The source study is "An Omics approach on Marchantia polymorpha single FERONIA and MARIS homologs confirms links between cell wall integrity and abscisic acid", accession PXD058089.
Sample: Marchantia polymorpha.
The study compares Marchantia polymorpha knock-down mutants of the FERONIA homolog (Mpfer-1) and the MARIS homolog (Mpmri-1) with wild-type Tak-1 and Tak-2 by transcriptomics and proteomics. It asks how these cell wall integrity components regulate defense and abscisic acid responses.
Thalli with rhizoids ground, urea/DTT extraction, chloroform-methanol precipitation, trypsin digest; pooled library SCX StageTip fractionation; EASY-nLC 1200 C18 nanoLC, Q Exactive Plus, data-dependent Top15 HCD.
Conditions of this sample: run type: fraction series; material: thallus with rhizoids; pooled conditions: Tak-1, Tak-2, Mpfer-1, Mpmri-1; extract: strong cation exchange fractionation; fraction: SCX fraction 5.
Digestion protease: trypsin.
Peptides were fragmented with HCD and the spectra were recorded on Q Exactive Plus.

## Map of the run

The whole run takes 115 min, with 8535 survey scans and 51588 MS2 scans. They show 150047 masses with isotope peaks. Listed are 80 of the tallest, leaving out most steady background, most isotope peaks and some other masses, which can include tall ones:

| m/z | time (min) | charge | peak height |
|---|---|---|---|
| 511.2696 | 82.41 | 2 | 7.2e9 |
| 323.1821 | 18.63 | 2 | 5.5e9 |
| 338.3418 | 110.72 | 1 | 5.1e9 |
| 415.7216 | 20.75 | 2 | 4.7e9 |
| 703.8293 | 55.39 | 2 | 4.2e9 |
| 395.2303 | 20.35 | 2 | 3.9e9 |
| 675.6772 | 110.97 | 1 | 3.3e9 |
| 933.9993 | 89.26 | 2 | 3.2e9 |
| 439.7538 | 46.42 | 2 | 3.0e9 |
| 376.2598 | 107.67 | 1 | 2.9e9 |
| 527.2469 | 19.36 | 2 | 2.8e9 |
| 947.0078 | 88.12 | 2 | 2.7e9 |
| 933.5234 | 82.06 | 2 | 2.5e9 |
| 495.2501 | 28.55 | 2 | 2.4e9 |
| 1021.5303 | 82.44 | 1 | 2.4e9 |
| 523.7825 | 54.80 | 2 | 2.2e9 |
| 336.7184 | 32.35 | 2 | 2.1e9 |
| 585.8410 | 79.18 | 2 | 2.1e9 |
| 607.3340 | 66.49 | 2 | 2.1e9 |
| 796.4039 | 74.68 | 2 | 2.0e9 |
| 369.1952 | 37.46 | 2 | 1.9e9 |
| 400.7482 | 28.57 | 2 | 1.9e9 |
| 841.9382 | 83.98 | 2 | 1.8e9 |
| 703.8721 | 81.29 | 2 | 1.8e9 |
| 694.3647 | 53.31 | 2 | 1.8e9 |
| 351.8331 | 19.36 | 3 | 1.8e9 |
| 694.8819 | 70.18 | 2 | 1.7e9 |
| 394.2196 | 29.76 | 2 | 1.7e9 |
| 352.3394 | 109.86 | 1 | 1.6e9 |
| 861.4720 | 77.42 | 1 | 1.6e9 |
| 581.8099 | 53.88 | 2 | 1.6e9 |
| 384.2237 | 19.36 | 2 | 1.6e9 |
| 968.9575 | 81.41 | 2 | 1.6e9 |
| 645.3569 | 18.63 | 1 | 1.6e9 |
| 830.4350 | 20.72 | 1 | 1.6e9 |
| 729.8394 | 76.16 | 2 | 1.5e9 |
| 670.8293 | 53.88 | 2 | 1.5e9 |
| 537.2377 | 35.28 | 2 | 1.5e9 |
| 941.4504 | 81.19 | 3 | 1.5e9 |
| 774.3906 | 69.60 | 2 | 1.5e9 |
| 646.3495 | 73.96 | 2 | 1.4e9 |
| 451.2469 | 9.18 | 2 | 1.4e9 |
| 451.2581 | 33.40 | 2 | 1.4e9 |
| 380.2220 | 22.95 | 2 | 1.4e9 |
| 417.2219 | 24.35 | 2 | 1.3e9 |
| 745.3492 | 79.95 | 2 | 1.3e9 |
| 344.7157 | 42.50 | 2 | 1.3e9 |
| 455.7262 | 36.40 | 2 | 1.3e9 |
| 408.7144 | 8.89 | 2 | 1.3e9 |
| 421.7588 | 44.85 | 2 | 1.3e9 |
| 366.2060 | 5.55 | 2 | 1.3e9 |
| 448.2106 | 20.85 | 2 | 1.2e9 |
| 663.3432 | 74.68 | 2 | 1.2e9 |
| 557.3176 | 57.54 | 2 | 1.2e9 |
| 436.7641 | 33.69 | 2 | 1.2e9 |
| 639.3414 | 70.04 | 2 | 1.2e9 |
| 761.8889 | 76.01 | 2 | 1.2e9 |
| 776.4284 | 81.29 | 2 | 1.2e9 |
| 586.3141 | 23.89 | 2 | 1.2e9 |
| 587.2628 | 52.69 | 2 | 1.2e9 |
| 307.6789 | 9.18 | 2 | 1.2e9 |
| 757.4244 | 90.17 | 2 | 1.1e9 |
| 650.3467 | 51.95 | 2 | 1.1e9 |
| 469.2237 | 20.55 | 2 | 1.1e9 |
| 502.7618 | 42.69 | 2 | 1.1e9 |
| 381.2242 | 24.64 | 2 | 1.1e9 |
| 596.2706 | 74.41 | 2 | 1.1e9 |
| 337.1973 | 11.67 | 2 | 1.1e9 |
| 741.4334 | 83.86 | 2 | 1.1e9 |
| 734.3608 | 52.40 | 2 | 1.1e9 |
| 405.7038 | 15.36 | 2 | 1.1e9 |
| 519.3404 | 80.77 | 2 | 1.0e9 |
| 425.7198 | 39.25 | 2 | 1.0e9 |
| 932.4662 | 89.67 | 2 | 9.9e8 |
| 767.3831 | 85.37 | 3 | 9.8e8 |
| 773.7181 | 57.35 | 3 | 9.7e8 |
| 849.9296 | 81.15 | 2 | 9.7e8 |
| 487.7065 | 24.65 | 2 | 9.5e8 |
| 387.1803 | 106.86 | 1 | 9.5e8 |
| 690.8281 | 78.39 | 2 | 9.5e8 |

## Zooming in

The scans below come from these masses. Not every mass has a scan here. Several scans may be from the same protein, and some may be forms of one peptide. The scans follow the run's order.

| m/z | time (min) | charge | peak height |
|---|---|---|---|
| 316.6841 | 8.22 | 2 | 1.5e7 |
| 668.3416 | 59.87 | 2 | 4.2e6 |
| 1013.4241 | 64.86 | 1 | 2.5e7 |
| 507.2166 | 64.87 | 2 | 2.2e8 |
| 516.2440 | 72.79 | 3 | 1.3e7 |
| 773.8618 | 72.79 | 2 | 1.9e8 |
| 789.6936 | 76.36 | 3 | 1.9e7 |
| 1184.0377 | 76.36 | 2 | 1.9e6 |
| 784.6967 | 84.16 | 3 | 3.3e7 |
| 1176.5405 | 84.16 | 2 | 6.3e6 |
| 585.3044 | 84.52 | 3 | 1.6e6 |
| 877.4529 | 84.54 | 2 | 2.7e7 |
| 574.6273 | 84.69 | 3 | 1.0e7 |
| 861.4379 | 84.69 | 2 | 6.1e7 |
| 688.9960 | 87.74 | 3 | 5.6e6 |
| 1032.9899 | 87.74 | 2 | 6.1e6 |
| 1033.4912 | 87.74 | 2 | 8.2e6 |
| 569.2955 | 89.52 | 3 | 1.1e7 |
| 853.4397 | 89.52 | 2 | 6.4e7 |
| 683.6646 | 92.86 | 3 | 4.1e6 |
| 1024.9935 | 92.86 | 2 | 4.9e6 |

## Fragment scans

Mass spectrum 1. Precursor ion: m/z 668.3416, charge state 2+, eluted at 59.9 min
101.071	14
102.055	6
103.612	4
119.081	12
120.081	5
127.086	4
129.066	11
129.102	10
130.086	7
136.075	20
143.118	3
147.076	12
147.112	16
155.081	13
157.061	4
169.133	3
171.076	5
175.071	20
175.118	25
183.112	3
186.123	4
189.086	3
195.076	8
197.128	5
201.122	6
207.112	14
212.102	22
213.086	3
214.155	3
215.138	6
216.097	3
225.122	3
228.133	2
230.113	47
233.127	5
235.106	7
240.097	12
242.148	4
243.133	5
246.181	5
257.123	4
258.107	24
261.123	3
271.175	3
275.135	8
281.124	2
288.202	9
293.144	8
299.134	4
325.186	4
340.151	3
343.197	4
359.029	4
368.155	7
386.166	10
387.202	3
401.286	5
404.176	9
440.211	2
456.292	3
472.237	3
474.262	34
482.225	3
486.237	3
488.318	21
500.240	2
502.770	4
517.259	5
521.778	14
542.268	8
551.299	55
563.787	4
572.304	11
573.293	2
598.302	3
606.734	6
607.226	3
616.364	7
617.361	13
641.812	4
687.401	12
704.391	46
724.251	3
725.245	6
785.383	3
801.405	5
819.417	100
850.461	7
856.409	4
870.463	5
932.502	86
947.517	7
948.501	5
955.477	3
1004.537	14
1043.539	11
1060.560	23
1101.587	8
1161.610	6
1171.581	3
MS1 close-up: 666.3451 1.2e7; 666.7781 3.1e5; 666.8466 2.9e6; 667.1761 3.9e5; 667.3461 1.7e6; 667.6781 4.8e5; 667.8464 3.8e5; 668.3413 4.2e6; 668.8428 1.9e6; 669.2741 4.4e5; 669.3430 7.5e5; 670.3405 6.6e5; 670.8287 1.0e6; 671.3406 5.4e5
Peak assignments: 175.118 -> y1, 288.202 -> y2, 401.286 -> y3, 488.318 -> y4, 617.361 -> y5, 704.391 -> y6, 819.417 -> y7, 932.502 -> y8, 1060.560 -> y9, 1161.610 -> y10, 175.071 -> b2, 404.176 -> b4, 517.259 -> b5, 271.175 -> y2-NH3, 801.405 -> y7-H2O, 1043.539 -> y9-NH3, 521.778 -> y9-H2O^2, 572.304 -> y10-H2O^2, 157.061 -> b2-H2O, 258.107 -> b3-H2O, 386.166 -> b4-H2O, 147.076 -> a2, 171.076 -> internal ST-H2O, 183.112 -> internal SL-H2O, 189.086 -> internal ST, 201.122 -> internal SL, 212.102 -> internal TQ-H2O, 214.155 -> internal QL-CO, 230.113 -> internal TQ, 242.148 -> internal QL, 325.186 -> internal TQL-H2O, 343.197 -> internal TQL, 101.071 -> imm. Q, 102.055 -> imm. E
Leading candidate: SSTQLDSESLLR (prob. 99%)
From: glutamate synthase (ferredoxin) (AXG93_3217s1470, A0A176VWF3)

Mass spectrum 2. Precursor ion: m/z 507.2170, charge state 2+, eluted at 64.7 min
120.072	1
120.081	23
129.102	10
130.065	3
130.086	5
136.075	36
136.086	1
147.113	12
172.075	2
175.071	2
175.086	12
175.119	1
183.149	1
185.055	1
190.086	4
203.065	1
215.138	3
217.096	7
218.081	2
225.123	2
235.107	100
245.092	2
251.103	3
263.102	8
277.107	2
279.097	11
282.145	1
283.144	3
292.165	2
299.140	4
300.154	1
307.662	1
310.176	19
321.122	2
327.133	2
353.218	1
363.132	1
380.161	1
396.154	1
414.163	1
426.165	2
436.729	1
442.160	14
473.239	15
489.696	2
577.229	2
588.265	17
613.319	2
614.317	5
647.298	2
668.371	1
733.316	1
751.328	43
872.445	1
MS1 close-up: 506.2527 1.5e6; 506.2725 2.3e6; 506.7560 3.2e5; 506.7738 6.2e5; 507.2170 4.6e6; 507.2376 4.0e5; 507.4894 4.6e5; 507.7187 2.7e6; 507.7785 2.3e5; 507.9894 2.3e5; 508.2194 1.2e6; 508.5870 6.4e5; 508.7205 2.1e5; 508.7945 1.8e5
Peak assignments: 147.113 -> y1, 310.176 -> y2, 473.239 -> y3, 588.265 -> y4, 751.328 -> y5, 263.102 -> b2, 426.165 -> b3, 129.102 -> y1-H2O, 130.086 -> y1-NH3, 292.165 -> y2-H2O, 733.316 -> y5-H2O, 245.092 -> b2-H2O, 235.107 -> a2, 251.103 -> internal YD-CO, 279.097 -> internal YD, 299.140 -> internal YY-CO, 327.133 -> internal YY, 442.160 -> internal YDY, 120.081 -> imm. F, 136.075 -> imm. Y
Leading candidate: DFYDYYK (prob. 99%)
From: glutamate synthase (ferredoxin) (AXG93_3217s1470, A0A176VWF3)

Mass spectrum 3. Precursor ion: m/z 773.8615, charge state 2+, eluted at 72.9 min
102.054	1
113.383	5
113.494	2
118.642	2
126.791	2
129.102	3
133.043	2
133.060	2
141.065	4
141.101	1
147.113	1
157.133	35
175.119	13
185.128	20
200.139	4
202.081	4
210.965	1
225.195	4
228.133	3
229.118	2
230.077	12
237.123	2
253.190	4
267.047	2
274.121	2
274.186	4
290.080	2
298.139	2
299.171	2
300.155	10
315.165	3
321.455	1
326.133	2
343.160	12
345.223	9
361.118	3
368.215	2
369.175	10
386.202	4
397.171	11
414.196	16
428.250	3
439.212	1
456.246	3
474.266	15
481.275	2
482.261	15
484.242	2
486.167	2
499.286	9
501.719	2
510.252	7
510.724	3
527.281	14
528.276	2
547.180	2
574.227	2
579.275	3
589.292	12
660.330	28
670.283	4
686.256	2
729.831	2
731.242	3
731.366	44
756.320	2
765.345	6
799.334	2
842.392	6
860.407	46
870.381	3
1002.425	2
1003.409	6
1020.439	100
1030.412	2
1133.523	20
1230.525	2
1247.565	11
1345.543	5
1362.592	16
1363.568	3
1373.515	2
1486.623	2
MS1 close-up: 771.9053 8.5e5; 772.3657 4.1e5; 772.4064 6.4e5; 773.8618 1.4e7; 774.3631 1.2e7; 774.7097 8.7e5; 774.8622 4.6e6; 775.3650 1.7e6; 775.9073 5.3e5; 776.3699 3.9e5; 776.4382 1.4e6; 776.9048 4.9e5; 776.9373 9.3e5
Peak assignments: 175.119 -> y1, 274.186 -> y2, 345.223 -> y3, 474.266 -> y4, 589.292 -> y5, 660.330 -> y6, 731.366 -> y7, 860.407 -> y8, 1020.439 -> y9, 510.724 -> y9^2, 1133.523 -> y10, 1247.565 -> y11, 1362.592 -> y12, 185.128 -> b2, 300.155 -> b3, 414.196 -> b4, 527.281 -> b5, 842.392 -> y8-H2O, 1002.425 -> y9-H2O, 1003.409 -> y9-NH3, 501.719 -> y9-H2O^2, 729.831 -> y13-NH3^2, 397.171 -> b4-NH3, 510.252 -> b5-NH3, 670.283 -> b6-NH3, 799.334 -> b7-NH3, 157.133 -> a2, 386.202 -> a4, 499.286 -> a5, 765.345 -> prec-NH3^2, 200.139 -> internal NL-CO, 202.081 -> internal DN-CO, 228.133 -> internal NL, 229.118 -> internal LD, 230.077 -> internal DN, 274.121 -> internal LC(cam), 290.080 -> internal C(cam)E, 343.160 -> internal LDN, 361.118 -> internal C(cam)EA, 456.246 -> internal LDNL, 102.054 -> imm. E, 133.043 -> imm. C(cam)
Leading candidate: ALDNLC(cam)EAADEAVR (prob. 99%)
From: glutamate synthase (ferredoxin) (AXG93_3217s1470, A0A176VWF3)

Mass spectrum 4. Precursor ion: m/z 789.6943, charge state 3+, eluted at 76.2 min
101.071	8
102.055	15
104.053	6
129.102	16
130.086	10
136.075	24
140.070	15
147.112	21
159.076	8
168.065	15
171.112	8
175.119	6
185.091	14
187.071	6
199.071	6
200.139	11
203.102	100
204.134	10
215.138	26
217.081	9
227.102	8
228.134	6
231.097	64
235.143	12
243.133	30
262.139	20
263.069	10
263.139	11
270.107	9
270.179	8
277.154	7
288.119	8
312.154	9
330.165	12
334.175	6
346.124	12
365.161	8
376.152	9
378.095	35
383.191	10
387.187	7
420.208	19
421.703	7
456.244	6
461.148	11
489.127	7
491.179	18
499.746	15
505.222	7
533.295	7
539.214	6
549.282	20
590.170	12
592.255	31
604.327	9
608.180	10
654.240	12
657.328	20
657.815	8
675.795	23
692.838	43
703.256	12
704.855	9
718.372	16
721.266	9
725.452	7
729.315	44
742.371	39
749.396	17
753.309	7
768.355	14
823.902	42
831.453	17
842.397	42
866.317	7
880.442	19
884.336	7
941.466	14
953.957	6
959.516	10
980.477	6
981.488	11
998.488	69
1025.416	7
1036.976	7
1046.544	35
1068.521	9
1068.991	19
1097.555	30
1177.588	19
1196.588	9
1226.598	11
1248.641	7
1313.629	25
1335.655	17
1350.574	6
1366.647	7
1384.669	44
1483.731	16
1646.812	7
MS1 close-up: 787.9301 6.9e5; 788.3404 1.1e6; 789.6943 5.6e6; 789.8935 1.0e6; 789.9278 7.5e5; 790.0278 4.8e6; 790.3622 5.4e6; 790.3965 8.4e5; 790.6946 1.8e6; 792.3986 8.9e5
Peak assignments: 147.112 -> y1, 262.139 -> y2, 505.222 -> y4, 592.255 -> y5, 729.315 -> y6, 365.161 -> y6^2, 842.397 -> y7, 421.703 -> y7^2, 941.466 -> y8, 998.488 -> y9, 499.746 -> y9^2, 1097.555 -> y10, 549.282 -> y10^2, 1226.598 -> y11, 1313.629 -> y12, 1384.669 -> y13, 692.838 -> y13^2, 1483.731 -> y14, 742.371 -> y14^2, 823.902 -> y15^2, 880.442 -> y16^2, 953.957 -> y17^2, 1068.991 -> y19^2, 231.097 -> b2, 346.124 -> b3, 461.148 -> b4, 608.180 -> b5, 721.266 -> b6, 884.336 -> b7, 129.102 -> y1-H2O, 130.086 -> y1-NH3, 288.119 -> y5-NH3^2, 980.477 -> y9-H2O, 1366.647 -> y13-H2O, 590.170 -> b5-H2O, 703.256 -> b6-H2O, 866.317 -> b7-H2O, 203.102 -> a2, 768.355 -> prec-CH4SO^3, 159.076 -> internal AS, 171.112 -> internal VA, 199.071 -> internal SE-H2O, 217.081 -> internal SE, 235.143 -> internal YV-CO, 263.069 -> internal DM(ox), 263.139 -> internal YV, 270.179 -> internal GVL, 277.154 -> internal LY, 334.175 -> internal YVA, 376.152 -> internal DM(ox)L, 378.095 -> internal DDM(ox), 387.187 -> internal VASE, 491.179 -> internal DDM(ox)L, 539.214 -> internal DM(ox)LY, 102.055 -> imm. E, 104.053 -> imm. M, 136.075 -> imm. Y
Leading candidate: TEDDM(ox)LYVASEVGVLHSNEDK (prob. 99%)
From: glutamate synthase (ferredoxin) (AXG93_3217s1470, A0A176VWF3)

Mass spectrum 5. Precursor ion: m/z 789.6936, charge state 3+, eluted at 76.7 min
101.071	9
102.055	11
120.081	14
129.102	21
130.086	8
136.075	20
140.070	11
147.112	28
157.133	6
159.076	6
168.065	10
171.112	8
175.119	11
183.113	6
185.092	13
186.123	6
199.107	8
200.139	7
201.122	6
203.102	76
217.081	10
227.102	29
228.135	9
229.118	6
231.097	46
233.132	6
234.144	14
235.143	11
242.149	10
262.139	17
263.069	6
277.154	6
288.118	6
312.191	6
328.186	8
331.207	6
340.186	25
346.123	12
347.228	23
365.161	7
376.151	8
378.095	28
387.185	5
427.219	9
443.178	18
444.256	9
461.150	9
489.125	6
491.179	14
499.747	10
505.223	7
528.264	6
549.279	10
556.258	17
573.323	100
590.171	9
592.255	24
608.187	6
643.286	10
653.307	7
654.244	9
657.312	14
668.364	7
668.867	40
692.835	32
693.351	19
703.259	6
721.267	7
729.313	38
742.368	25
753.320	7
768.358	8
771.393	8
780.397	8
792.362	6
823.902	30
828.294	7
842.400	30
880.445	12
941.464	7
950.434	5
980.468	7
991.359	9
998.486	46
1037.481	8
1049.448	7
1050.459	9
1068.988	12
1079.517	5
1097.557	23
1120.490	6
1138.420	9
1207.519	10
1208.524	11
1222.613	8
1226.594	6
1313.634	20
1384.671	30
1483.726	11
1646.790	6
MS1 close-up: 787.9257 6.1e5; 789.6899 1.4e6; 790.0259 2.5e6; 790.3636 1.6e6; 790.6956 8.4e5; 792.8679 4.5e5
The same precursor as scan 4. The peaks in common include scan 4's y12, y13, y13^2, y14, y14^2, y15^2, y16^2 and y19^2.
Peak assignments: 147.112 -> y1, 262.139 -> y2, 505.223 -> y4, 592.255 -> y5, 729.313 -> y6, 365.161 -> y6^2, 842.400 -> y7, 941.464 -> y8, 998.486 -> y9, 499.747 -> y9^2, 1097.557 -> y10, 549.279 -> y10^2, 1226.594 -> y11, 1313.634 -> y12, 657.312 -> y12^2, 1384.671 -> y13, 692.835 -> y13^2, 1483.726 -> y14, 742.368 -> y14^2, 1646.790 -> y15, 823.902 -> y15^2, 880.445 -> y16^2, 1068.988 -> y19^2, 231.097 -> b2, 346.123 -> b3, 461.150 -> b4, 608.187 -> b5, 721.267 -> b6, 129.102 -> y1-H2O, 130.086 -> y1-NH3, 288.118 -> y5-NH3^2, 980.468 -> y9-H2O, 590.171 -> b5-H2O, 703.259 -> b6-H2O, 203.102 -> a2, 768.358 -> prec-CH4SO^3, 159.076 -> internal AS, 171.112 -> internal VA, 201.122 -> internal EV-CO, 217.081 -> internal SE, 229.118 -> internal EV, 263.069 -> internal DM(ox), 277.154 -> internal LY, 376.151 -> internal DM(ox)L, 378.095 -> internal DDM(ox), 387.185 -> internal VASE, 491.179 -> internal DDM(ox)L, 102.055 -> imm. E, 136.075 -> imm. Y
Leading candidate: TEDDM(ox)LYVASEVGVLHSNEDK (prob. 99%)
From: glutamate synthase (ferredoxin) (AXG93_3217s1470, A0A176VWF3)

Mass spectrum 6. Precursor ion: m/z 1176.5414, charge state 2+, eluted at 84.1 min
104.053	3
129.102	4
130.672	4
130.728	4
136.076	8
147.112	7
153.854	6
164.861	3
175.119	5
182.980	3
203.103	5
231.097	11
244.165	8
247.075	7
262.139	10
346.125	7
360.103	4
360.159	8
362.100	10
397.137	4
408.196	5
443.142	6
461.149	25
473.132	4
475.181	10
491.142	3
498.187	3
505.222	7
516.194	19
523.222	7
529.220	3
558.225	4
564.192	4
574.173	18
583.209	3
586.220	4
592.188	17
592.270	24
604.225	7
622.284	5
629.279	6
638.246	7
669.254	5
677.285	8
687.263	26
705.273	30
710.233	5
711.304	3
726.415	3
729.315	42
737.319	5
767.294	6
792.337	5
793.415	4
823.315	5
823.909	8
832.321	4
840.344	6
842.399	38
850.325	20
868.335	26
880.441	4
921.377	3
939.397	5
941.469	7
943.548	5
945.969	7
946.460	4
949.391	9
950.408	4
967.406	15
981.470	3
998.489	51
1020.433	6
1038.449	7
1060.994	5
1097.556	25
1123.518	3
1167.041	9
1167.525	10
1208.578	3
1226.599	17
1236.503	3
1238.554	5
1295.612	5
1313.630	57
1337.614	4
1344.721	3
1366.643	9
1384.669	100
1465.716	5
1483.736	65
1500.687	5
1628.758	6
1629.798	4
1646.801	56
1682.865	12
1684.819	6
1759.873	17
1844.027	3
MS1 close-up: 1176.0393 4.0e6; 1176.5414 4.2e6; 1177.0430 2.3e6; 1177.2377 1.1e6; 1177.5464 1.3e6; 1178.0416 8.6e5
Peak assignments: 147.112 -> y1, 262.139 -> y2, 505.222 -> y4, 729.315 -> y6, 842.399 -> y7, 941.469 -> y8, 998.489 -> y9, 1097.556 -> y10, 1226.599 -> y11, 1313.630 -> y12, 1384.669 -> y13, 1483.736 -> y14, 1646.801 -> y15, 823.909 -> y15^2, 1759.873 -> y16, 880.441 -> y16^2, 945.969 -> y17^2, 1060.994 -> y19^2, 231.097 -> b2, 346.125 -> b3, 461.149 -> b4, 592.188 -> b5, 705.273 -> b6, 868.335 -> b7, 967.406 -> b8, 1038.449 -> b9, 129.102 -> y1-H2O, 711.304 -> y6-H2O, 981.470 -> y9-NH3, 1208.578 -> y11-H2O, 1295.612 -> y12-H2O, 1366.643 -> y13-H2O, 1465.716 -> y14-H2O, 443.142 -> b4-H2O, 574.173 -> b5-H2O, 687.263 -> b6-H2O, 850.325 -> b7-H2O, 949.391 -> b8-H2O, 1020.433 -> b9-H2O, 1236.503 -> b11-H2O, 203.103 -> a2, 564.192 -> a5, 840.344 -> a7, 1167.041 -> prec-H2O^2, 1167.525 -> prec-NH3^2, 247.075 -> internal DM, 360.103 -> internal EDD, 360.159 -> internal DML, 362.100 -> internal DDM, 408.196 -> internal MLY, 475.181 -> internal DDML, 491.142 -> internal EDDM, 523.222 -> internal DMLY, 104.053 -> imm. M, 136.076 -> imm. Y
Leading candidate: TEDDMLYVASEVGVLHSNEDK selected as M+1 (prob. 99%)
From: glutamate synthase (ferredoxin) (AXG93_3217s1470, A0A176VWF3)

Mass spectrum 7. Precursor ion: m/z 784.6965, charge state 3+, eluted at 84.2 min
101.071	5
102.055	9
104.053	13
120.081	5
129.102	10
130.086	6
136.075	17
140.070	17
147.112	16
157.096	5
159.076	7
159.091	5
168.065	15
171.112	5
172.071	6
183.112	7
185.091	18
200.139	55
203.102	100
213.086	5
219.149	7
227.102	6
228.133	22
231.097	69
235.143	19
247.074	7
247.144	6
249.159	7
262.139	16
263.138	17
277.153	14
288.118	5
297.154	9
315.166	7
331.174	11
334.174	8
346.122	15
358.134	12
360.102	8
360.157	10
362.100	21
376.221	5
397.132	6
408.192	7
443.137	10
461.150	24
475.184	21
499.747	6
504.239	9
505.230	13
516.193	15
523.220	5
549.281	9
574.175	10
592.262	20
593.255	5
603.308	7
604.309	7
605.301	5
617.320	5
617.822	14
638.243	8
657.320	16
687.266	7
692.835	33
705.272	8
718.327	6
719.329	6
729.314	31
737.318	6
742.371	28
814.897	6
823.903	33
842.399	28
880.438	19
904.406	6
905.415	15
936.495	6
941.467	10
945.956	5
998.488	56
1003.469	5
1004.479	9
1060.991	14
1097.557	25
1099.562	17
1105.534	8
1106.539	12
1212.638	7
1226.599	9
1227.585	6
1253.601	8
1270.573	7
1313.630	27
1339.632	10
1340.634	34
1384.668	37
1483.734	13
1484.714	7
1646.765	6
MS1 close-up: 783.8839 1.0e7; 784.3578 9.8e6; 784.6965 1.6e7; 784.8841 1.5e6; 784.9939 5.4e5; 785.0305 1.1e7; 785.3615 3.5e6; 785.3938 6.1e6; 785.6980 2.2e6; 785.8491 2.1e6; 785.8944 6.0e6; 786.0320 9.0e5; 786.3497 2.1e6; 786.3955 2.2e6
Peak assignments: 147.112 -> y1, 262.139 -> y2, 729.314 -> y6, 842.399 -> y7, 941.467 -> y8, 998.488 -> y9, 499.747 -> y9^2, 1097.557 -> y10, 549.281 -> y10^2, 1226.599 -> y11, 1313.630 -> y12, 657.320 -> y12^2, 1384.668 -> y13, 692.835 -> y13^2, 1483.734 -> y14, 742.371 -> y14^2, 823.903 -> y15^2, 880.438 -> y16^2, 945.956 -> y17^2, 1003.469 -> y18^2, 1060.991 -> y19^2, 231.097 -> b2, 346.122 -> b3, 461.150 -> b4, 705.272 -> b6, 129.102 -> y1-H2O, 130.086 -> y1-NH3, 288.118 -> y5-NH3^2, 814.897 -> y15-H2O^2, 213.086 -> b2-H2O, 443.137 -> b4-H2O, 574.175 -> b5-H2O, 687.266 -> b6-H2O, 203.102 -> a2, 157.096 -> internal VG, 159.076 -> internal AS, 171.112 -> internal VA, 235.143 -> internal YV-CO, 247.074 -> internal DM, 249.159 -> internal LY-CO, 263.138 -> internal YV, 277.153 -> internal LY, 334.174 -> internal YVA, 360.102 -> internal EDD, 360.157 -> internal DML, 362.100 -> internal DDM, 376.221 -> internal LYV, 408.192 -> internal MLY, 475.184 -> internal DDML, 523.220 -> internal DMLY, 102.055 -> imm. E, 104.053 -> imm. M, 136.075 -> imm. Y
Leading candidate: TEDDMLYVASEVGVLHSNEDK selected as M+1 (prob. 99%)
From: glutamate synthase (ferredoxin) (AXG93_3217s1470, A0A176VWF3)

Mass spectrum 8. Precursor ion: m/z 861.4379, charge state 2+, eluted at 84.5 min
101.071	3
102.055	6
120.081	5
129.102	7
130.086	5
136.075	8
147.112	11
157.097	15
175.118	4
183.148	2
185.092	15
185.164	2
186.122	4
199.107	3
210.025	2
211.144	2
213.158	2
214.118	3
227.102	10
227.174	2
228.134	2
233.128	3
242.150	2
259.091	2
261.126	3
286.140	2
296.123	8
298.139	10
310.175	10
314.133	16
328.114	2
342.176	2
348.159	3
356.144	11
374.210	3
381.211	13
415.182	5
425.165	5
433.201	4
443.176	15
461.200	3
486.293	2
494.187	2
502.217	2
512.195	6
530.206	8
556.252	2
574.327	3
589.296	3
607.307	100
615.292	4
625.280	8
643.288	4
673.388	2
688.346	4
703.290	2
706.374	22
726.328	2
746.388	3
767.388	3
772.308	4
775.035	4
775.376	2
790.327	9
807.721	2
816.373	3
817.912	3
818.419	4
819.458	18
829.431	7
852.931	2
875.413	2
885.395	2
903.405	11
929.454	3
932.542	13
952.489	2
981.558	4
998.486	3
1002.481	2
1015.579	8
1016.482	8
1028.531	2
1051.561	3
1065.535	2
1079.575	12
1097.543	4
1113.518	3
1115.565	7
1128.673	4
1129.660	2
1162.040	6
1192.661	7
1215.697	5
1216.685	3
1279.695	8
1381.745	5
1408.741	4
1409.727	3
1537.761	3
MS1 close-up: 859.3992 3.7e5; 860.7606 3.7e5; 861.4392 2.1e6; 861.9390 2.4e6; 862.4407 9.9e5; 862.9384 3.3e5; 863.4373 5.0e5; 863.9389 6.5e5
Peak assignments: 147.112 -> y1, 310.175 -> y2, 381.211 -> y3, 607.307 -> y5, 706.374 -> y6, 819.458 -> y7, 932.542 -> y8, 1079.575 -> y9, 1192.661 -> y10, 1279.695 -> y11, 1408.741 -> y12, 817.912 -> y14^2, 185.092 -> b2, 314.133 -> b3, 443.176 -> b4, 530.206 -> b5, 643.288 -> b6, 790.327 -> b7, 903.405 -> b8, 1115.565 -> b10, 129.102 -> y1-H2O, 130.086 -> y1-NH3, 589.296 -> y5-H2O, 1015.579 -> y9-CH4SO, 1215.697 -> y11-CH4SO, 296.123 -> b3-H2O, 425.165 -> b4-H2O, 512.195 -> b5-H2O, 625.280 -> b6-H2O, 726.328 -> b7-CH4SO, 772.308 -> b7-H2O, 885.395 -> b8-H2O, 952.489 -> b9-CH4SO, 998.486 -> b9-H2O, 1051.561 -> b10-CH4SO, 1097.543 -> b10-H2O, 157.097 -> a2, 286.140 -> a3, 415.182 -> a4, 615.292 -> a6, 875.413 -> a8, 829.431 -> prec-CH4SO^2, 185.164 -> internal LV-CO, 199.107 -> internal PE-CO, 213.158 -> internal LV, 227.102 -> internal PE, 227.174 -> internal IL, 259.091 -> internal EE, 261.126 -> internal LM(ox), 298.139 -> internal PEA, 348.159 -> internal SLM(ox), 356.144 -> internal PEE, 374.210 -> internal LM(ox)I, 461.200 -> internal PEAY, 703.290 -> internal PEESLM(ox), 102.055 -> imm. E, 136.075 -> imm. Y, 818.419 -> y14^2 iso1
Leading candidate: SPEESLM(ox)ILVPEAYK (prob. 99%)
From: glutamate synthase (ferredoxin) (AXG93_3217s1470, A0A176VWF3)

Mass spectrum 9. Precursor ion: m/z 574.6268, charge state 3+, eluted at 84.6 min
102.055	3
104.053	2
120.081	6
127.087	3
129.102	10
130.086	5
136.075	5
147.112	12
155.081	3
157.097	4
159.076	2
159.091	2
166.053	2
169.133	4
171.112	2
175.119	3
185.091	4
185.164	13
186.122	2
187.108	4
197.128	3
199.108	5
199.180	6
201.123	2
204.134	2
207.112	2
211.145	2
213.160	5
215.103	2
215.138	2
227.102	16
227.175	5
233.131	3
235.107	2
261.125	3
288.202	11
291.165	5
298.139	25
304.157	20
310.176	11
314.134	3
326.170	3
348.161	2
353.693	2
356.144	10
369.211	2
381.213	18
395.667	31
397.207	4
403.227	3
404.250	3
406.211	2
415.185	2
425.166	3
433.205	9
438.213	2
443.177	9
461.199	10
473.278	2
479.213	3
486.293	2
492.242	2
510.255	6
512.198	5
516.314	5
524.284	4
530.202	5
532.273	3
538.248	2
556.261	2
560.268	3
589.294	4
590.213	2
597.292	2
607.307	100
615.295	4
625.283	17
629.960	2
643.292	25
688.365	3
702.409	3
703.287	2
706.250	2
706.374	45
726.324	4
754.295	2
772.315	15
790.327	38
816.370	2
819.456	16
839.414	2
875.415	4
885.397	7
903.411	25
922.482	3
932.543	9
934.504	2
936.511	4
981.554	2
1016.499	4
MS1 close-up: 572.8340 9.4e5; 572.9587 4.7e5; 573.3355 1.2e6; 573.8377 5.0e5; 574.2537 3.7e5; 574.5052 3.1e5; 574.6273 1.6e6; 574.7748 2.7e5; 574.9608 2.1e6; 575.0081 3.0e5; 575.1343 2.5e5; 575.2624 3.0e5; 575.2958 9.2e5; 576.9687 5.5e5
The same neutral mass as scan 8, at another charge and at about the same time. Recurring here: scan 8's b8, y1, y2, y3, y5, y6, y7 and y8.
Peak assignments: 147.112 -> y1, 310.176 -> y2, 381.213 -> y3, 510.255 -> y4, 607.307 -> y5, 304.157 -> y5^2, 706.374 -> y6, 353.693 -> y6^2, 819.456 -> y7, 932.543 -> y8, 185.091 -> b2, 314.134 -> b3, 443.177 -> b4, 643.292 -> b6, 790.327 -> b7, 903.411 -> b8, 1016.499 -> b9, 129.102 -> y1-H2O, 130.086 -> y1-NH3, 492.242 -> y4-H2O, 589.294 -> y5-H2O, 688.365 -> y6-H2O, 425.166 -> b4-H2O, 512.198 -> b5-H2O, 625.283 -> b6-H2O, 726.324 -> b7-CH4SO, 772.315 -> b7-H2O, 839.414 -> b8-CH4SO, 885.397 -> b8-H2O, 157.097 -> a2, 615.295 -> a6, 875.415 -> a8, 169.133 -> internal VP-CO, 185.164 -> internal LV-CO, 197.128 -> internal VP, 199.108 -> internal PE-CO, 199.180 -> internal IL-CO, 201.123 -> internal SL, 207.112 -> internal AY-CO, 213.160 -> internal LV, 227.102 -> internal PE, 227.175 -> internal IL, 233.131 -> internal LM(ox)-CO, 235.107 -> internal AY, 261.125 -> internal LM(ox), 298.139 -> internal PEA, 326.170 -> internal VPE, 348.161 -> internal SLM(ox), 356.144 -> internal PEE, 397.207 -> internal VPEA, 461.199 -> internal PEAY, 473.278 -> internal M(ox)ILV, 556.261 -> internal PEESL, 102.055 -> imm. E, 104.053 -> imm. M, 136.075 -> imm. Y
Leading candidate: SPEESLM(ox)ILVPEAYK (prob. 99%)
From: glutamate synthase (ferredoxin) (AXG93_3217s1470, A0A176VWF3)

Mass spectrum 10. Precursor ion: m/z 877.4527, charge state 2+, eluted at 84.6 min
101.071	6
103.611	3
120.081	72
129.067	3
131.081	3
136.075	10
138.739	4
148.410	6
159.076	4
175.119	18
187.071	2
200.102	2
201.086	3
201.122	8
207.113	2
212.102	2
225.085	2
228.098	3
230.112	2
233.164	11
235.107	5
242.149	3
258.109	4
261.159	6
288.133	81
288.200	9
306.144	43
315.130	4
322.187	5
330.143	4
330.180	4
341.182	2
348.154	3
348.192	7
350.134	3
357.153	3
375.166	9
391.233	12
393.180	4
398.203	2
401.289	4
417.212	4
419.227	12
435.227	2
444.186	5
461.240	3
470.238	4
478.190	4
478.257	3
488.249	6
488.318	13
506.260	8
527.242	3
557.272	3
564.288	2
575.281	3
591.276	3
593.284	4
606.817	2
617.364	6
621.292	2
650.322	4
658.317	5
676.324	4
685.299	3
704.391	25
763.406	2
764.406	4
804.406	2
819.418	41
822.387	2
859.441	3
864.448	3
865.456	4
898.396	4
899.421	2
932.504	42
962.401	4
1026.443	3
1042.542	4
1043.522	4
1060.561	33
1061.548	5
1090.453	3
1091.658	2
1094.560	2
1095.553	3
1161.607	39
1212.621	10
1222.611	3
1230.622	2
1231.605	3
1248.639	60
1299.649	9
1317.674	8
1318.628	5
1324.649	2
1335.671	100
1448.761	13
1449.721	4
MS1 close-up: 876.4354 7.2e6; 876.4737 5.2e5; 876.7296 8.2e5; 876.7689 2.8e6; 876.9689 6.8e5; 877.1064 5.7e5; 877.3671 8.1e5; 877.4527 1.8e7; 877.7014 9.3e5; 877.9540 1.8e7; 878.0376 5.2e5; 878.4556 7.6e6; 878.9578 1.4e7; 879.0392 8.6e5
Relative to scan 1, the neutral mass is about 418.22 Da heavier. Recurring here: scan 1's y3, y4, y5, y6, y7, y8, y9 and y10.
Peak assignments: 175.119 -> y1, 288.200 -> y2, 401.289 -> y3, 488.318 -> y4, 617.364 -> y5, 704.391 -> y6, 819.418 -> y7, 932.504 -> y8, 1060.561 -> y9, 1161.607 -> y10, 1248.639 -> y11, 1335.671 -> y12, 1448.761 -> y13, 159.076 -> b2, 306.144 -> b3, 419.227 -> b4, 506.260 -> b5, 1042.542 -> y9-H2O, 1230.622 -> y11-H2O, 1231.605 -> y11-NH3, 288.133 -> b3-H2O, 488.249 -> b5-H2O, 575.281 -> b6-H2O, 676.324 -> b7-H2O, 131.081 -> a2, 391.233 -> a4, 201.122 -> internal LS, 207.113 -> internal SF-CO, 212.102 -> internal TQ-H2O, 230.112 -> internal TQ, 233.164 -> internal FL-CO, 235.107 -> internal SF, 242.149 -> internal QL, 261.159 -> internal FL, 330.180 -> internal SFL-H2O, 348.192 -> internal SFL, 101.071 -> imm. Q, 120.081 -> imm. F
Leading candidate: ASFLSSTQLDSESLLR (prob. 99%)
From: glutamate synthase (ferredoxin) (AXG93_3217s1470, A0A176VWF3)

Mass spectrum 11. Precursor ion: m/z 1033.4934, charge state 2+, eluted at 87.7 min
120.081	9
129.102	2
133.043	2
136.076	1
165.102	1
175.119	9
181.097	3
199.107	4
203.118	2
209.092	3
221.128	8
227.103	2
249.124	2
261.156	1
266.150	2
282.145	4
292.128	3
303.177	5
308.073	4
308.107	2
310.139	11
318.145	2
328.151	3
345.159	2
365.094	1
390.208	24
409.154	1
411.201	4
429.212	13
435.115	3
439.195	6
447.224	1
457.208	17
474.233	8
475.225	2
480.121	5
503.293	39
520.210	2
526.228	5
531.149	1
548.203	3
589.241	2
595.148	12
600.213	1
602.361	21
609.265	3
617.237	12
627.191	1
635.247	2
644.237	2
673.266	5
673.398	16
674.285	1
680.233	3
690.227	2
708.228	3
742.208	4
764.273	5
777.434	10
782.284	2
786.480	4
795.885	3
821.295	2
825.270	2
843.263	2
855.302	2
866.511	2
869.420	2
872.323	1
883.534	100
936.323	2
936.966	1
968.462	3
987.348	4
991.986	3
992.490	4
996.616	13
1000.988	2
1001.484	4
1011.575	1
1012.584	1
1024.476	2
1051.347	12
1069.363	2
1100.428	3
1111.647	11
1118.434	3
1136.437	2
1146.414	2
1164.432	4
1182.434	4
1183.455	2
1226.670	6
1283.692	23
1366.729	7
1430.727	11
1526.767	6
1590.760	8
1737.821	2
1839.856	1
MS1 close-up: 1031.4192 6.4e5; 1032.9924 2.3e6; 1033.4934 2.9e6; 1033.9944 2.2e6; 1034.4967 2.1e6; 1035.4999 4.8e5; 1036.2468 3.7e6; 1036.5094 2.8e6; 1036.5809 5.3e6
Peak assignments: 175.119 -> y1, 303.177 -> y2, 390.208 -> y3, 503.293 -> y4, 602.361 -> y5, 673.398 -> y6, 786.480 -> y7, 883.534 -> y8, 996.616 -> y9, 1111.647 -> y10, 1226.670 -> y11, 1283.692 -> y12, 1430.727 -> y13, 1590.760 -> y14, 795.885 -> y14^2, 1737.821 -> y15, 869.420 -> y15^2, 968.462 -> y17^2, 227.103 -> b2, 328.151 -> b3, 635.247 -> b5, 782.284 -> b6, 1069.363 -> b9, 1182.434 -> b10, 866.511 -> y8-NH3, 1366.729 -> y13-CH4SO, 1526.767 -> y14-CH4SO, 209.092 -> b2-H2O, 310.139 -> b3-H2O, 457.208 -> b4-H2O, 617.237 -> b5-H2O, 764.273 -> b6-H2O, 821.295 -> b7-H2O, 936.323 -> b8-H2O, 1051.347 -> b9-H2O, 1164.432 -> b10-H2O, 199.107 -> a2, 1000.988 -> prec-CH4SO^2, 1024.476 -> prec-NH3^2, 221.128 -> internal TF-CO, 249.124 -> internal TF, 308.073 -> internal C(cam)M(ox), 308.107 -> internal FC(cam), 365.094 -> internal C(cam)M(ox)G, 409.154 -> internal TFC(cam), 435.115 -> internal M(ox)GDD, 480.121 -> internal C(cam)M(ox)GD, 120.081 -> imm. F, 133.043 -> imm. C(cam), 1001.484 -> prec-CH4SO^2 iso1
Leading candidate: EPTFC(cam)M(ox)GDDIPLAVLSQR selected as M+1 (prob. 99%)
From: glutamate synthase (ferredoxin) (AXG93_3217s1470, A0A176VWF3)

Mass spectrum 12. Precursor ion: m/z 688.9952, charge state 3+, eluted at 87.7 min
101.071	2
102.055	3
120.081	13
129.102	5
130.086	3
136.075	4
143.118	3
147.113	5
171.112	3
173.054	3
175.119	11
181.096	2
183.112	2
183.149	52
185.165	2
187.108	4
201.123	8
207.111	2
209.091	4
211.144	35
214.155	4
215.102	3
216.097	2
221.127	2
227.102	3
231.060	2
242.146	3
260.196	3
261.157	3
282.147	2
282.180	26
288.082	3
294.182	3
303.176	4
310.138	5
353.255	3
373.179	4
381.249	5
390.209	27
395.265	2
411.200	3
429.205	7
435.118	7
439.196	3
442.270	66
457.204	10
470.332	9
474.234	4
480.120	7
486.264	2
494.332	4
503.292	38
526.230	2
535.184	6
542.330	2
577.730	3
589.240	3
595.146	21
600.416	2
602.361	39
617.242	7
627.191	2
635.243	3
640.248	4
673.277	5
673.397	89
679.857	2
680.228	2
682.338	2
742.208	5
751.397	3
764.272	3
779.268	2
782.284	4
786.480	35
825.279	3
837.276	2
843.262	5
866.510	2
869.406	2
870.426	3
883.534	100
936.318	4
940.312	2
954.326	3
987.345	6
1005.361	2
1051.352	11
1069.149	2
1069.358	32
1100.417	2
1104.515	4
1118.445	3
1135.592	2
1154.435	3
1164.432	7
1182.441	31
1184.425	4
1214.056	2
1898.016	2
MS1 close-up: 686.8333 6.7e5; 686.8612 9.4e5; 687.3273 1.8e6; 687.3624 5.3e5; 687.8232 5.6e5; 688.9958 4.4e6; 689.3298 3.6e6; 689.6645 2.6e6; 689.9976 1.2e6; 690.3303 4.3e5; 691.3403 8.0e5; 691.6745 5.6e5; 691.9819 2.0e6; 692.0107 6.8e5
Peak assignments: 175.119 -> y1, 303.176 -> y2, 390.209 -> y3, 503.292 -> y4, 602.361 -> y5, 673.397 -> y6, 786.480 -> y7, 883.534 -> y8, 442.270 -> y8^2, 227.102 -> b2, 635.243 -> b5, 782.284 -> b6, 954.326 -> b8, 1069.358 -> b9, 1182.441 -> b10, 373.179 -> y3-NH3, 486.264 -> y4-NH3, 866.510 -> y8-NH3, 209.091 -> b2-H2O, 310.138 -> b3-H2O, 457.204 -> b4-H2O, 617.242 -> b5-H2O, 764.272 -> b6-H2O, 936.318 -> b8-H2O, 1005.361 -> b9-CH4SO, 1051.352 -> b9-H2O, 1118.445 -> b10-CH4SO, 1164.432 -> b10-H2O, 102.055 -> a1, 143.118 -> internal AV-CO, 171.112 -> internal AV, 173.054 -> internal GD, 183.112 -> internal LS-H2O, 183.149 -> internal IP-CO, 201.123 -> internal LS, 211.144 -> internal IP, 216.097 -> internal SQ, 231.060 -> internal DD, 282.180 -> internal PLA, 288.082 -> internal GDD, 381.249 -> internal PLAV, 395.265 -> internal IPLA, 435.118 -> internal M(ox)GDD, 480.120 -> internal C(cam)M(ox)GD, 494.332 -> internal PLAVL, 101.071 -> imm. Q, 120.081 -> imm. F
Leading candidate: EPTFC(cam)M(ox)GDDIPLAVLSQR (prob. 99%)
From: glutamate synthase (ferredoxin) (AXG93_3217s1470, A0A176VWF3)

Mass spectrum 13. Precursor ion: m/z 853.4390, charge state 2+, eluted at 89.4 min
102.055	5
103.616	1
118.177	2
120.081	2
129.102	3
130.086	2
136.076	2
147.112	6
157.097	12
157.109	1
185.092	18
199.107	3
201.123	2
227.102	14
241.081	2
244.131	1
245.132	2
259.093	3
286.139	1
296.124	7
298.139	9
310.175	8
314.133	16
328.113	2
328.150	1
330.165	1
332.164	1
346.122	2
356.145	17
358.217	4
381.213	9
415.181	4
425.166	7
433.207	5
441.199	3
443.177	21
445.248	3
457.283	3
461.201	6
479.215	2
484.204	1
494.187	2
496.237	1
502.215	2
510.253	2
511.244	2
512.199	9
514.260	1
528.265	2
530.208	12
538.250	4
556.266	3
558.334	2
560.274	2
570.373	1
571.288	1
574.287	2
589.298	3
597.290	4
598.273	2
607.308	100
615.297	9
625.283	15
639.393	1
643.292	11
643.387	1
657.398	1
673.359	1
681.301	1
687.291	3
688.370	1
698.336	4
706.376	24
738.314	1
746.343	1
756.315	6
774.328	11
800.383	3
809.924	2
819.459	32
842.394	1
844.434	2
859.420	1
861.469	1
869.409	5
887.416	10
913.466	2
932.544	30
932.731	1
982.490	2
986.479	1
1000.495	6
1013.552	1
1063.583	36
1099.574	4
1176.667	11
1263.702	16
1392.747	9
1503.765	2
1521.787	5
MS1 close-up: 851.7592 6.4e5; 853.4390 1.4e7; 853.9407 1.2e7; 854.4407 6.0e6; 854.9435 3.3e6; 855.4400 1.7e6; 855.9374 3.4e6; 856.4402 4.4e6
Against scan 9, this peptide measures about 16.00 Da lighter. Shared peaks include that scan's y1, y2, y3, y4, y5, y6, y7 and y8. Moved by the same mass: that scan's b7 to 774.328, b8 to 887.416, b9 to 1000.495.
Peak assignments: 147.112 -> y1, 310.175 -> y2, 381.213 -> y3, 510.253 -> y4, 607.308 -> y5, 706.376 -> y6, 819.459 -> y7, 932.544 -> y8, 1063.583 -> y9, 1176.667 -> y10, 1263.702 -> y11, 1392.747 -> y12, 1521.787 -> y13, 809.924 -> y14^2, 185.092 -> b2, 314.133 -> b3, 443.177 -> b4, 530.208 -> b5, 643.292 -> b6, 774.328 -> b7, 887.416 -> b8, 1000.495 -> b9, 1099.574 -> b10, 129.102 -> y1-H2O, 130.086 -> y1-NH3, 589.298 -> y5-H2O, 688.370 -> y6-H2O, 1503.765 -> y13-H2O, 296.124 -> b3-H2O, 425.166 -> b4-H2O, 512.199 -> b5-H2O, 625.283 -> b6-H2O, 756.315 -> b7-H2O, 869.409 -> b8-H2O, 982.490 -> b9-H2O, 157.097 -> a2, 286.139 -> a3, 415.181 -> a4, 502.215 -> a5, 615.297 -> a6, 859.420 -> a8, 844.434 -> prec-H2O^2, 199.107 -> internal PE-CO, 201.123 -> internal SL, 227.102 -> internal PE, 241.081 -> internal EE-H2O, 245.132 -> internal LM, 259.093 -> internal EE, 298.139 -> internal PEA, 328.113 -> internal EES-H2O, 330.165 -> internal ESL, 332.164 -> internal SLM, 346.122 -> internal EES, 356.145 -> internal PEE, 358.217 -> internal LMI, 445.248 -> internal SLMI, 457.283 -> internal MILV, 461.201 -> internal PEAY, 102.055 -> imm. E, 136.076 -> imm. Y
Leading candidate: SPEESLMILVPEAYK (prob. 99%)
From: glutamate synthase (ferredoxin) (AXG93_3217s1470, A0A176VWF3)

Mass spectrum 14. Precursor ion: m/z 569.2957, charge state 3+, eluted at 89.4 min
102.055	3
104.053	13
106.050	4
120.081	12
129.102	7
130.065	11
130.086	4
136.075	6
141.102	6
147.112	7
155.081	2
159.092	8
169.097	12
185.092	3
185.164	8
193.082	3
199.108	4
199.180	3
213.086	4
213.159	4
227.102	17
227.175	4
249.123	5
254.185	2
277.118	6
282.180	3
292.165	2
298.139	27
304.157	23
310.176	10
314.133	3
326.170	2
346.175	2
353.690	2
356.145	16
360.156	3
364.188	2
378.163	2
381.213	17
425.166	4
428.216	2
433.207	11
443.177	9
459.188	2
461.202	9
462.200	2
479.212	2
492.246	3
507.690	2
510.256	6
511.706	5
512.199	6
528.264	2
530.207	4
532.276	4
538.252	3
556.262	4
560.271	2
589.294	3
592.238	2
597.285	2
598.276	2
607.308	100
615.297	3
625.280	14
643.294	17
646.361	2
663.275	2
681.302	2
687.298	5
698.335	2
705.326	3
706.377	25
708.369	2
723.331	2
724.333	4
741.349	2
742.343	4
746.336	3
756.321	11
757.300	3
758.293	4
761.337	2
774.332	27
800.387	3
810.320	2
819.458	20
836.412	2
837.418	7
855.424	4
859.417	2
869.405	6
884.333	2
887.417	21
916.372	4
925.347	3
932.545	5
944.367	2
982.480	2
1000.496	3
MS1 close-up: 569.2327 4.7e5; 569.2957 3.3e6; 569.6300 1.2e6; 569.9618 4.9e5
The same neutral mass as scan 13, at another charge and at about the same time. Shared peaks include that scan's y1, y2, y3, y4, y5, y6, y7 and y8.
Peak assignments: 147.112 -> y1, 310.176 -> y2, 381.213 -> y3, 510.256 -> y4, 607.308 -> y5, 304.157 -> y5^2, 706.377 -> y6, 353.690 -> y6^2, 819.458 -> y7, 932.545 -> y8, 185.092 -> b2, 314.133 -> b3, 443.177 -> b4, 530.207 -> b5, 643.294 -> b6, 774.332 -> b7, 887.417 -> b8, 1000.496 -> b9, 129.102 -> y1-H2O, 130.086 -> y1-NH3, 292.165 -> y2-H2O, 364.188 -> y3-NH3, 492.246 -> y4-H2O, 589.294 -> y5-H2O, 425.166 -> b4-H2O, 512.199 -> b5-H2O, 625.280 -> b6-H2O, 756.321 -> b7-H2O, 869.405 -> b8-H2O, 615.297 -> a6, 746.336 -> a7, 859.417 -> a8, 185.164 -> internal LV-CO, 199.108 -> internal PE-CO, 199.180 -> internal IL-CO, 213.159 -> internal LV, 227.102 -> internal PE, 227.175 -> internal IL, 298.139 -> internal PEA, 326.170 -> internal VPE, 356.145 -> internal PEE, 461.202 -> internal ESLM, 556.262 -> internal PEESL, 687.298 -> internal PEESLM, 102.055 -> imm. E, 104.053 -> imm. M, 136.075 -> imm. Y
Leading candidate: SPEESLMILVPEAYK (prob. 99%)
From: glutamate synthase (ferredoxin) (AXG93_3217s1470, A0A176VWF3)

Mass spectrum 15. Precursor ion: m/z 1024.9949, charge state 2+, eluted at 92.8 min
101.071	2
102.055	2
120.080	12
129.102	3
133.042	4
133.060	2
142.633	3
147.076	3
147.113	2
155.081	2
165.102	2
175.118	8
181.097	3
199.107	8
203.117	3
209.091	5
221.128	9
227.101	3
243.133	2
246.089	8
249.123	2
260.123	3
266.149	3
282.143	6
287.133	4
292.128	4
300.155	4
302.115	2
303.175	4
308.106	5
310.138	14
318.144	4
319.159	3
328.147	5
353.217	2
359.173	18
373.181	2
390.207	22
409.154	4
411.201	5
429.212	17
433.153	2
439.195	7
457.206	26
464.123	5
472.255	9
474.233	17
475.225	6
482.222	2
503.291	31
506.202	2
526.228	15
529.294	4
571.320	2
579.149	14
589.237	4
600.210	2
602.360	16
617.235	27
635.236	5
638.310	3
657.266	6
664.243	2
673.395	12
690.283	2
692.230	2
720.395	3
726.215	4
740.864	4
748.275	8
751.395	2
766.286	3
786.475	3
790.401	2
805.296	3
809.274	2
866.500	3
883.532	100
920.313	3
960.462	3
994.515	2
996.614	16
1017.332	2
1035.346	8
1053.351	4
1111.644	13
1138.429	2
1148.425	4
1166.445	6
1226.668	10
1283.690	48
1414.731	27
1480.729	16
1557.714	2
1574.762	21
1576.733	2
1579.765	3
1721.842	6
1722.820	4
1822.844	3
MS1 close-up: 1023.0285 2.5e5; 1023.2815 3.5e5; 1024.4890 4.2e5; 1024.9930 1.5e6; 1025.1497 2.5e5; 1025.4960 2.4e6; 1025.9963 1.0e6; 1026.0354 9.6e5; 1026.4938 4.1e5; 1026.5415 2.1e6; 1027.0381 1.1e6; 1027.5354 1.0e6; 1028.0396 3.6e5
Against scan 12, this peptide measures about 15.99 Da lighter. The peaks in common include that scan's y1, y2, y3, y4, y5, y6, y7 and y8. Shifted by that mass: scan 12's b6 to 766.286, b9 to 1053.351, b10 to 1166.445.
Peak assignments: 175.118 -> y1, 303.175 -> y2, 390.207 -> y3, 503.291 -> y4, 602.360 -> y5, 673.395 -> y6, 786.475 -> y7, 883.532 -> y8, 996.614 -> y9, 1111.644 -> y10, 1226.668 -> y11, 1283.690 -> y12, 1414.731 -> y13, 1574.762 -> y14, 1721.842 -> y15, 960.462 -> y17^2, 227.101 -> b2, 328.147 -> b3, 766.286 -> b6, 1053.351 -> b9, 1166.445 -> b10, 373.181 -> y3-NH3, 866.500 -> y8-NH3, 209.091 -> b2-H2O, 310.138 -> b3-H2O, 457.206 -> b4-H2O, 617.235 -> b5-H2O, 748.275 -> b6-H2O, 805.296 -> b7-H2O, 920.313 -> b8-H2O, 1035.346 -> b9-H2O, 1148.425 -> b10-H2O, 102.055 -> a1, 199.107 -> a2, 300.155 -> a3, 221.128 -> internal TF-CO, 249.123 -> internal TF, 308.106 -> internal FC(cam), 409.154 -> internal TFC(cam), 464.123 -> internal C(cam)MGD, 506.202 -> internal PTFC(cam), 101.071 -> imm. Q, 120.080 -> imm. F, 133.042 -> imm. C(cam)
Leading candidate: EPTFC(cam)MGDDIPLAVLSQR (prob. 99%)
From: glutamate synthase (ferredoxin) (AXG93_3217s1470, A0A176VWF3)

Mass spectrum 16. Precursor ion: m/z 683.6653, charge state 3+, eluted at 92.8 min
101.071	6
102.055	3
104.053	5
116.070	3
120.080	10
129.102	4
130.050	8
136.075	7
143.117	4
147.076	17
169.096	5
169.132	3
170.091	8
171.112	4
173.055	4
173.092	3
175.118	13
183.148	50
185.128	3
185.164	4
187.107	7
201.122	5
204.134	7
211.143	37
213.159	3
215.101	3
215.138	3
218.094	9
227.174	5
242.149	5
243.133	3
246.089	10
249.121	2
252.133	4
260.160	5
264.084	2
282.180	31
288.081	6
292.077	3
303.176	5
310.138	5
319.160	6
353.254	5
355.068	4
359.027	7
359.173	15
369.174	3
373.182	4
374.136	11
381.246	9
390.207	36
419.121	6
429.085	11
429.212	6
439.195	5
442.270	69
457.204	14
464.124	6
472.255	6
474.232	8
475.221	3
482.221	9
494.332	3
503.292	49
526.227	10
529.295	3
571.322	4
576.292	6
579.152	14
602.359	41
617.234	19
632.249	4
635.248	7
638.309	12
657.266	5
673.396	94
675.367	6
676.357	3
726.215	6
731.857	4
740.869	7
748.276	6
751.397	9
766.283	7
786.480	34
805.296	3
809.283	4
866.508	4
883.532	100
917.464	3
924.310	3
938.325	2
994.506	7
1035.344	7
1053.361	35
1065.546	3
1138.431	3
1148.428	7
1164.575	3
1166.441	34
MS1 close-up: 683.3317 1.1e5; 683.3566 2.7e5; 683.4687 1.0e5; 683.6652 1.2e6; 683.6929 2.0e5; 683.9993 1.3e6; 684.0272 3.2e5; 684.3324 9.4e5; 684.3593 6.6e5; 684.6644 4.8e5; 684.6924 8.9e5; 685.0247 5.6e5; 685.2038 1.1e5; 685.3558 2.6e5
Same neutral mass as scan 15, at another charge and at about the same time. The peaks in common include that scan's y1, y2, y3, y4, y5, y6, y7 and y8.
Peak assignments: 175.118 -> y1, 303.176 -> y2, 390.207 -> y3, 503.292 -> y4, 602.359 -> y5, 673.396 -> y6, 786.480 -> y7, 883.532 -> y8, 442.270 -> y8^2, 475.221 -> b4, 635.248 -> b5, 766.283 -> b6, 1053.361 -> b9, 1166.441 -> b10, 373.182 -> y3-NH3, 866.508 -> y8-NH3, 310.138 -> b3-H2O, 457.204 -> b4-H2O, 617.234 -> b5-H2O, 748.276 -> b6-H2O, 805.296 -> b7-H2O, 1035.344 -> b9-H2O, 1148.428 -> b10-H2O, 102.055 -> a1, 143.117 -> internal AV-CO, 171.112 -> internal AV, 173.055 -> internal GD, 183.148 -> internal IP-CO, 185.128 -> internal LA, 185.164 -> internal VL-CO, 201.122 -> internal LS, 211.143 -> internal IP, 213.159 -> internal VL, 249.121 -> internal TF, 264.084 -> internal C(cam)M-CO, 282.180 -> internal PLA, 288.081 -> internal GDD, 292.077 -> internal C(cam)M, 381.246 -> internal PLAV, 419.121 -> internal MGDD, 464.124 -> internal C(cam)MGD, 494.332 -> internal PLAVL, 101.071 -> imm. Q, 104.053 -> imm. M, 120.080 -> imm. F
Leading candidate: EPTFC(cam)MGDDIPLAVLSQR (prob. 99%)
From: glutamate synthase (ferredoxin) (AXG93_3217s1470, A0A176VWF3)

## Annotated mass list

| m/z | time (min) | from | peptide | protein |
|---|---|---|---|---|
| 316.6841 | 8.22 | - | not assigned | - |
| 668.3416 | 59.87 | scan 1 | SSTQLDSESLLR | glutamate synthase (ferredoxin) (A0A176VWF3) |
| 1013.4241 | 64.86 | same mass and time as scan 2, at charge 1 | DFYDYYK | glutamate synthase (ferredoxin) (A0A176VWF3) |
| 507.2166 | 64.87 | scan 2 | DFYDYYK | glutamate synthase (ferredoxin) (A0A176VWF3) |
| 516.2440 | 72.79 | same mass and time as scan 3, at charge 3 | ALDNLC(cam)EAADEAVR | glutamate synthase (ferredoxin) (A0A176VWF3) |
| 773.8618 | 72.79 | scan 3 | ALDNLC(cam)EAADEAVR | glutamate synthase (ferredoxin) (A0A176VWF3) |
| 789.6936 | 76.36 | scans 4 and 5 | TEDDM(ox)LYVASEVGVLHSNEDK | glutamate synthase (ferredoxin) (A0A176VWF3) |
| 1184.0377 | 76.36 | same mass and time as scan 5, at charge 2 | TEDDM(ox)LYVASEVGVLHSNEDK | glutamate synthase (ferredoxin) (A0A176VWF3) |
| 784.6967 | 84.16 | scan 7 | TEDDMLYVASEVGVLHSNEDK selected as M+1 | glutamate synthase (ferredoxin) (A0A176VWF3) |
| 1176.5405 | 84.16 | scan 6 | TEDDMLYVASEVGVLHSNEDK selected as M+1 | glutamate synthase (ferredoxin) (A0A176VWF3) |
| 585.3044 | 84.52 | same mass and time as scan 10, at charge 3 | ASFLSSTQLDSESLLR | glutamate synthase (ferredoxin) (A0A176VWF3) |
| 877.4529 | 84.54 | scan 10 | ASFLSSTQLDSESLLR | glutamate synthase (ferredoxin) (A0A176VWF3) |
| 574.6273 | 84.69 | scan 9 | SPEESLM(ox)ILVPEAYK | glutamate synthase (ferredoxin) (A0A176VWF3) |
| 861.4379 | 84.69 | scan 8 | SPEESLM(ox)ILVPEAYK | glutamate synthase (ferredoxin) (A0A176VWF3) |
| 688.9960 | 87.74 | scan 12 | EPTFC(cam)M(ox)GDDIPLAVLSQR | glutamate synthase (ferredoxin) (A0A176VWF3) |
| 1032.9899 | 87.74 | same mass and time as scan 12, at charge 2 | EPTFC(cam)M(ox)GDDIPLAVLSQR | glutamate synthase (ferredoxin) (A0A176VWF3) |
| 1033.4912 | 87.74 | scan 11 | EPTFC(cam)M(ox)GDDIPLAVLSQR selected as M+1 | glutamate synthase (ferredoxin) (A0A176VWF3) |
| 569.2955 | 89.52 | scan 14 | SPEESLMILVPEAYK | glutamate synthase (ferredoxin) (A0A176VWF3) |
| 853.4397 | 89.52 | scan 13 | SPEESLMILVPEAYK | glutamate synthase (ferredoxin) (A0A176VWF3) |
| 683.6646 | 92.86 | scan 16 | EPTFC(cam)MGDDIPLAVLSQR | glutamate synthase (ferredoxin) (A0A176VWF3) |
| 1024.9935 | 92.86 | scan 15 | EPTFC(cam)MGDDIPLAVLSQR | glutamate synthase (ferredoxin) (A0A176VWF3) |

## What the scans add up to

- Scans 1, 2, 3, 4, 5, 6, 7, 8, 9, 10, 11, 12, 13, 14, 15 and 16: 7 peptides of glutamate synthase (ferredoxin) (AXG93_3217s1470, A0A176VWF3). These scans cover residues 417-431, 445-451, 488-508, 560-575, 600-617 and 712-725 of its 1641 residues.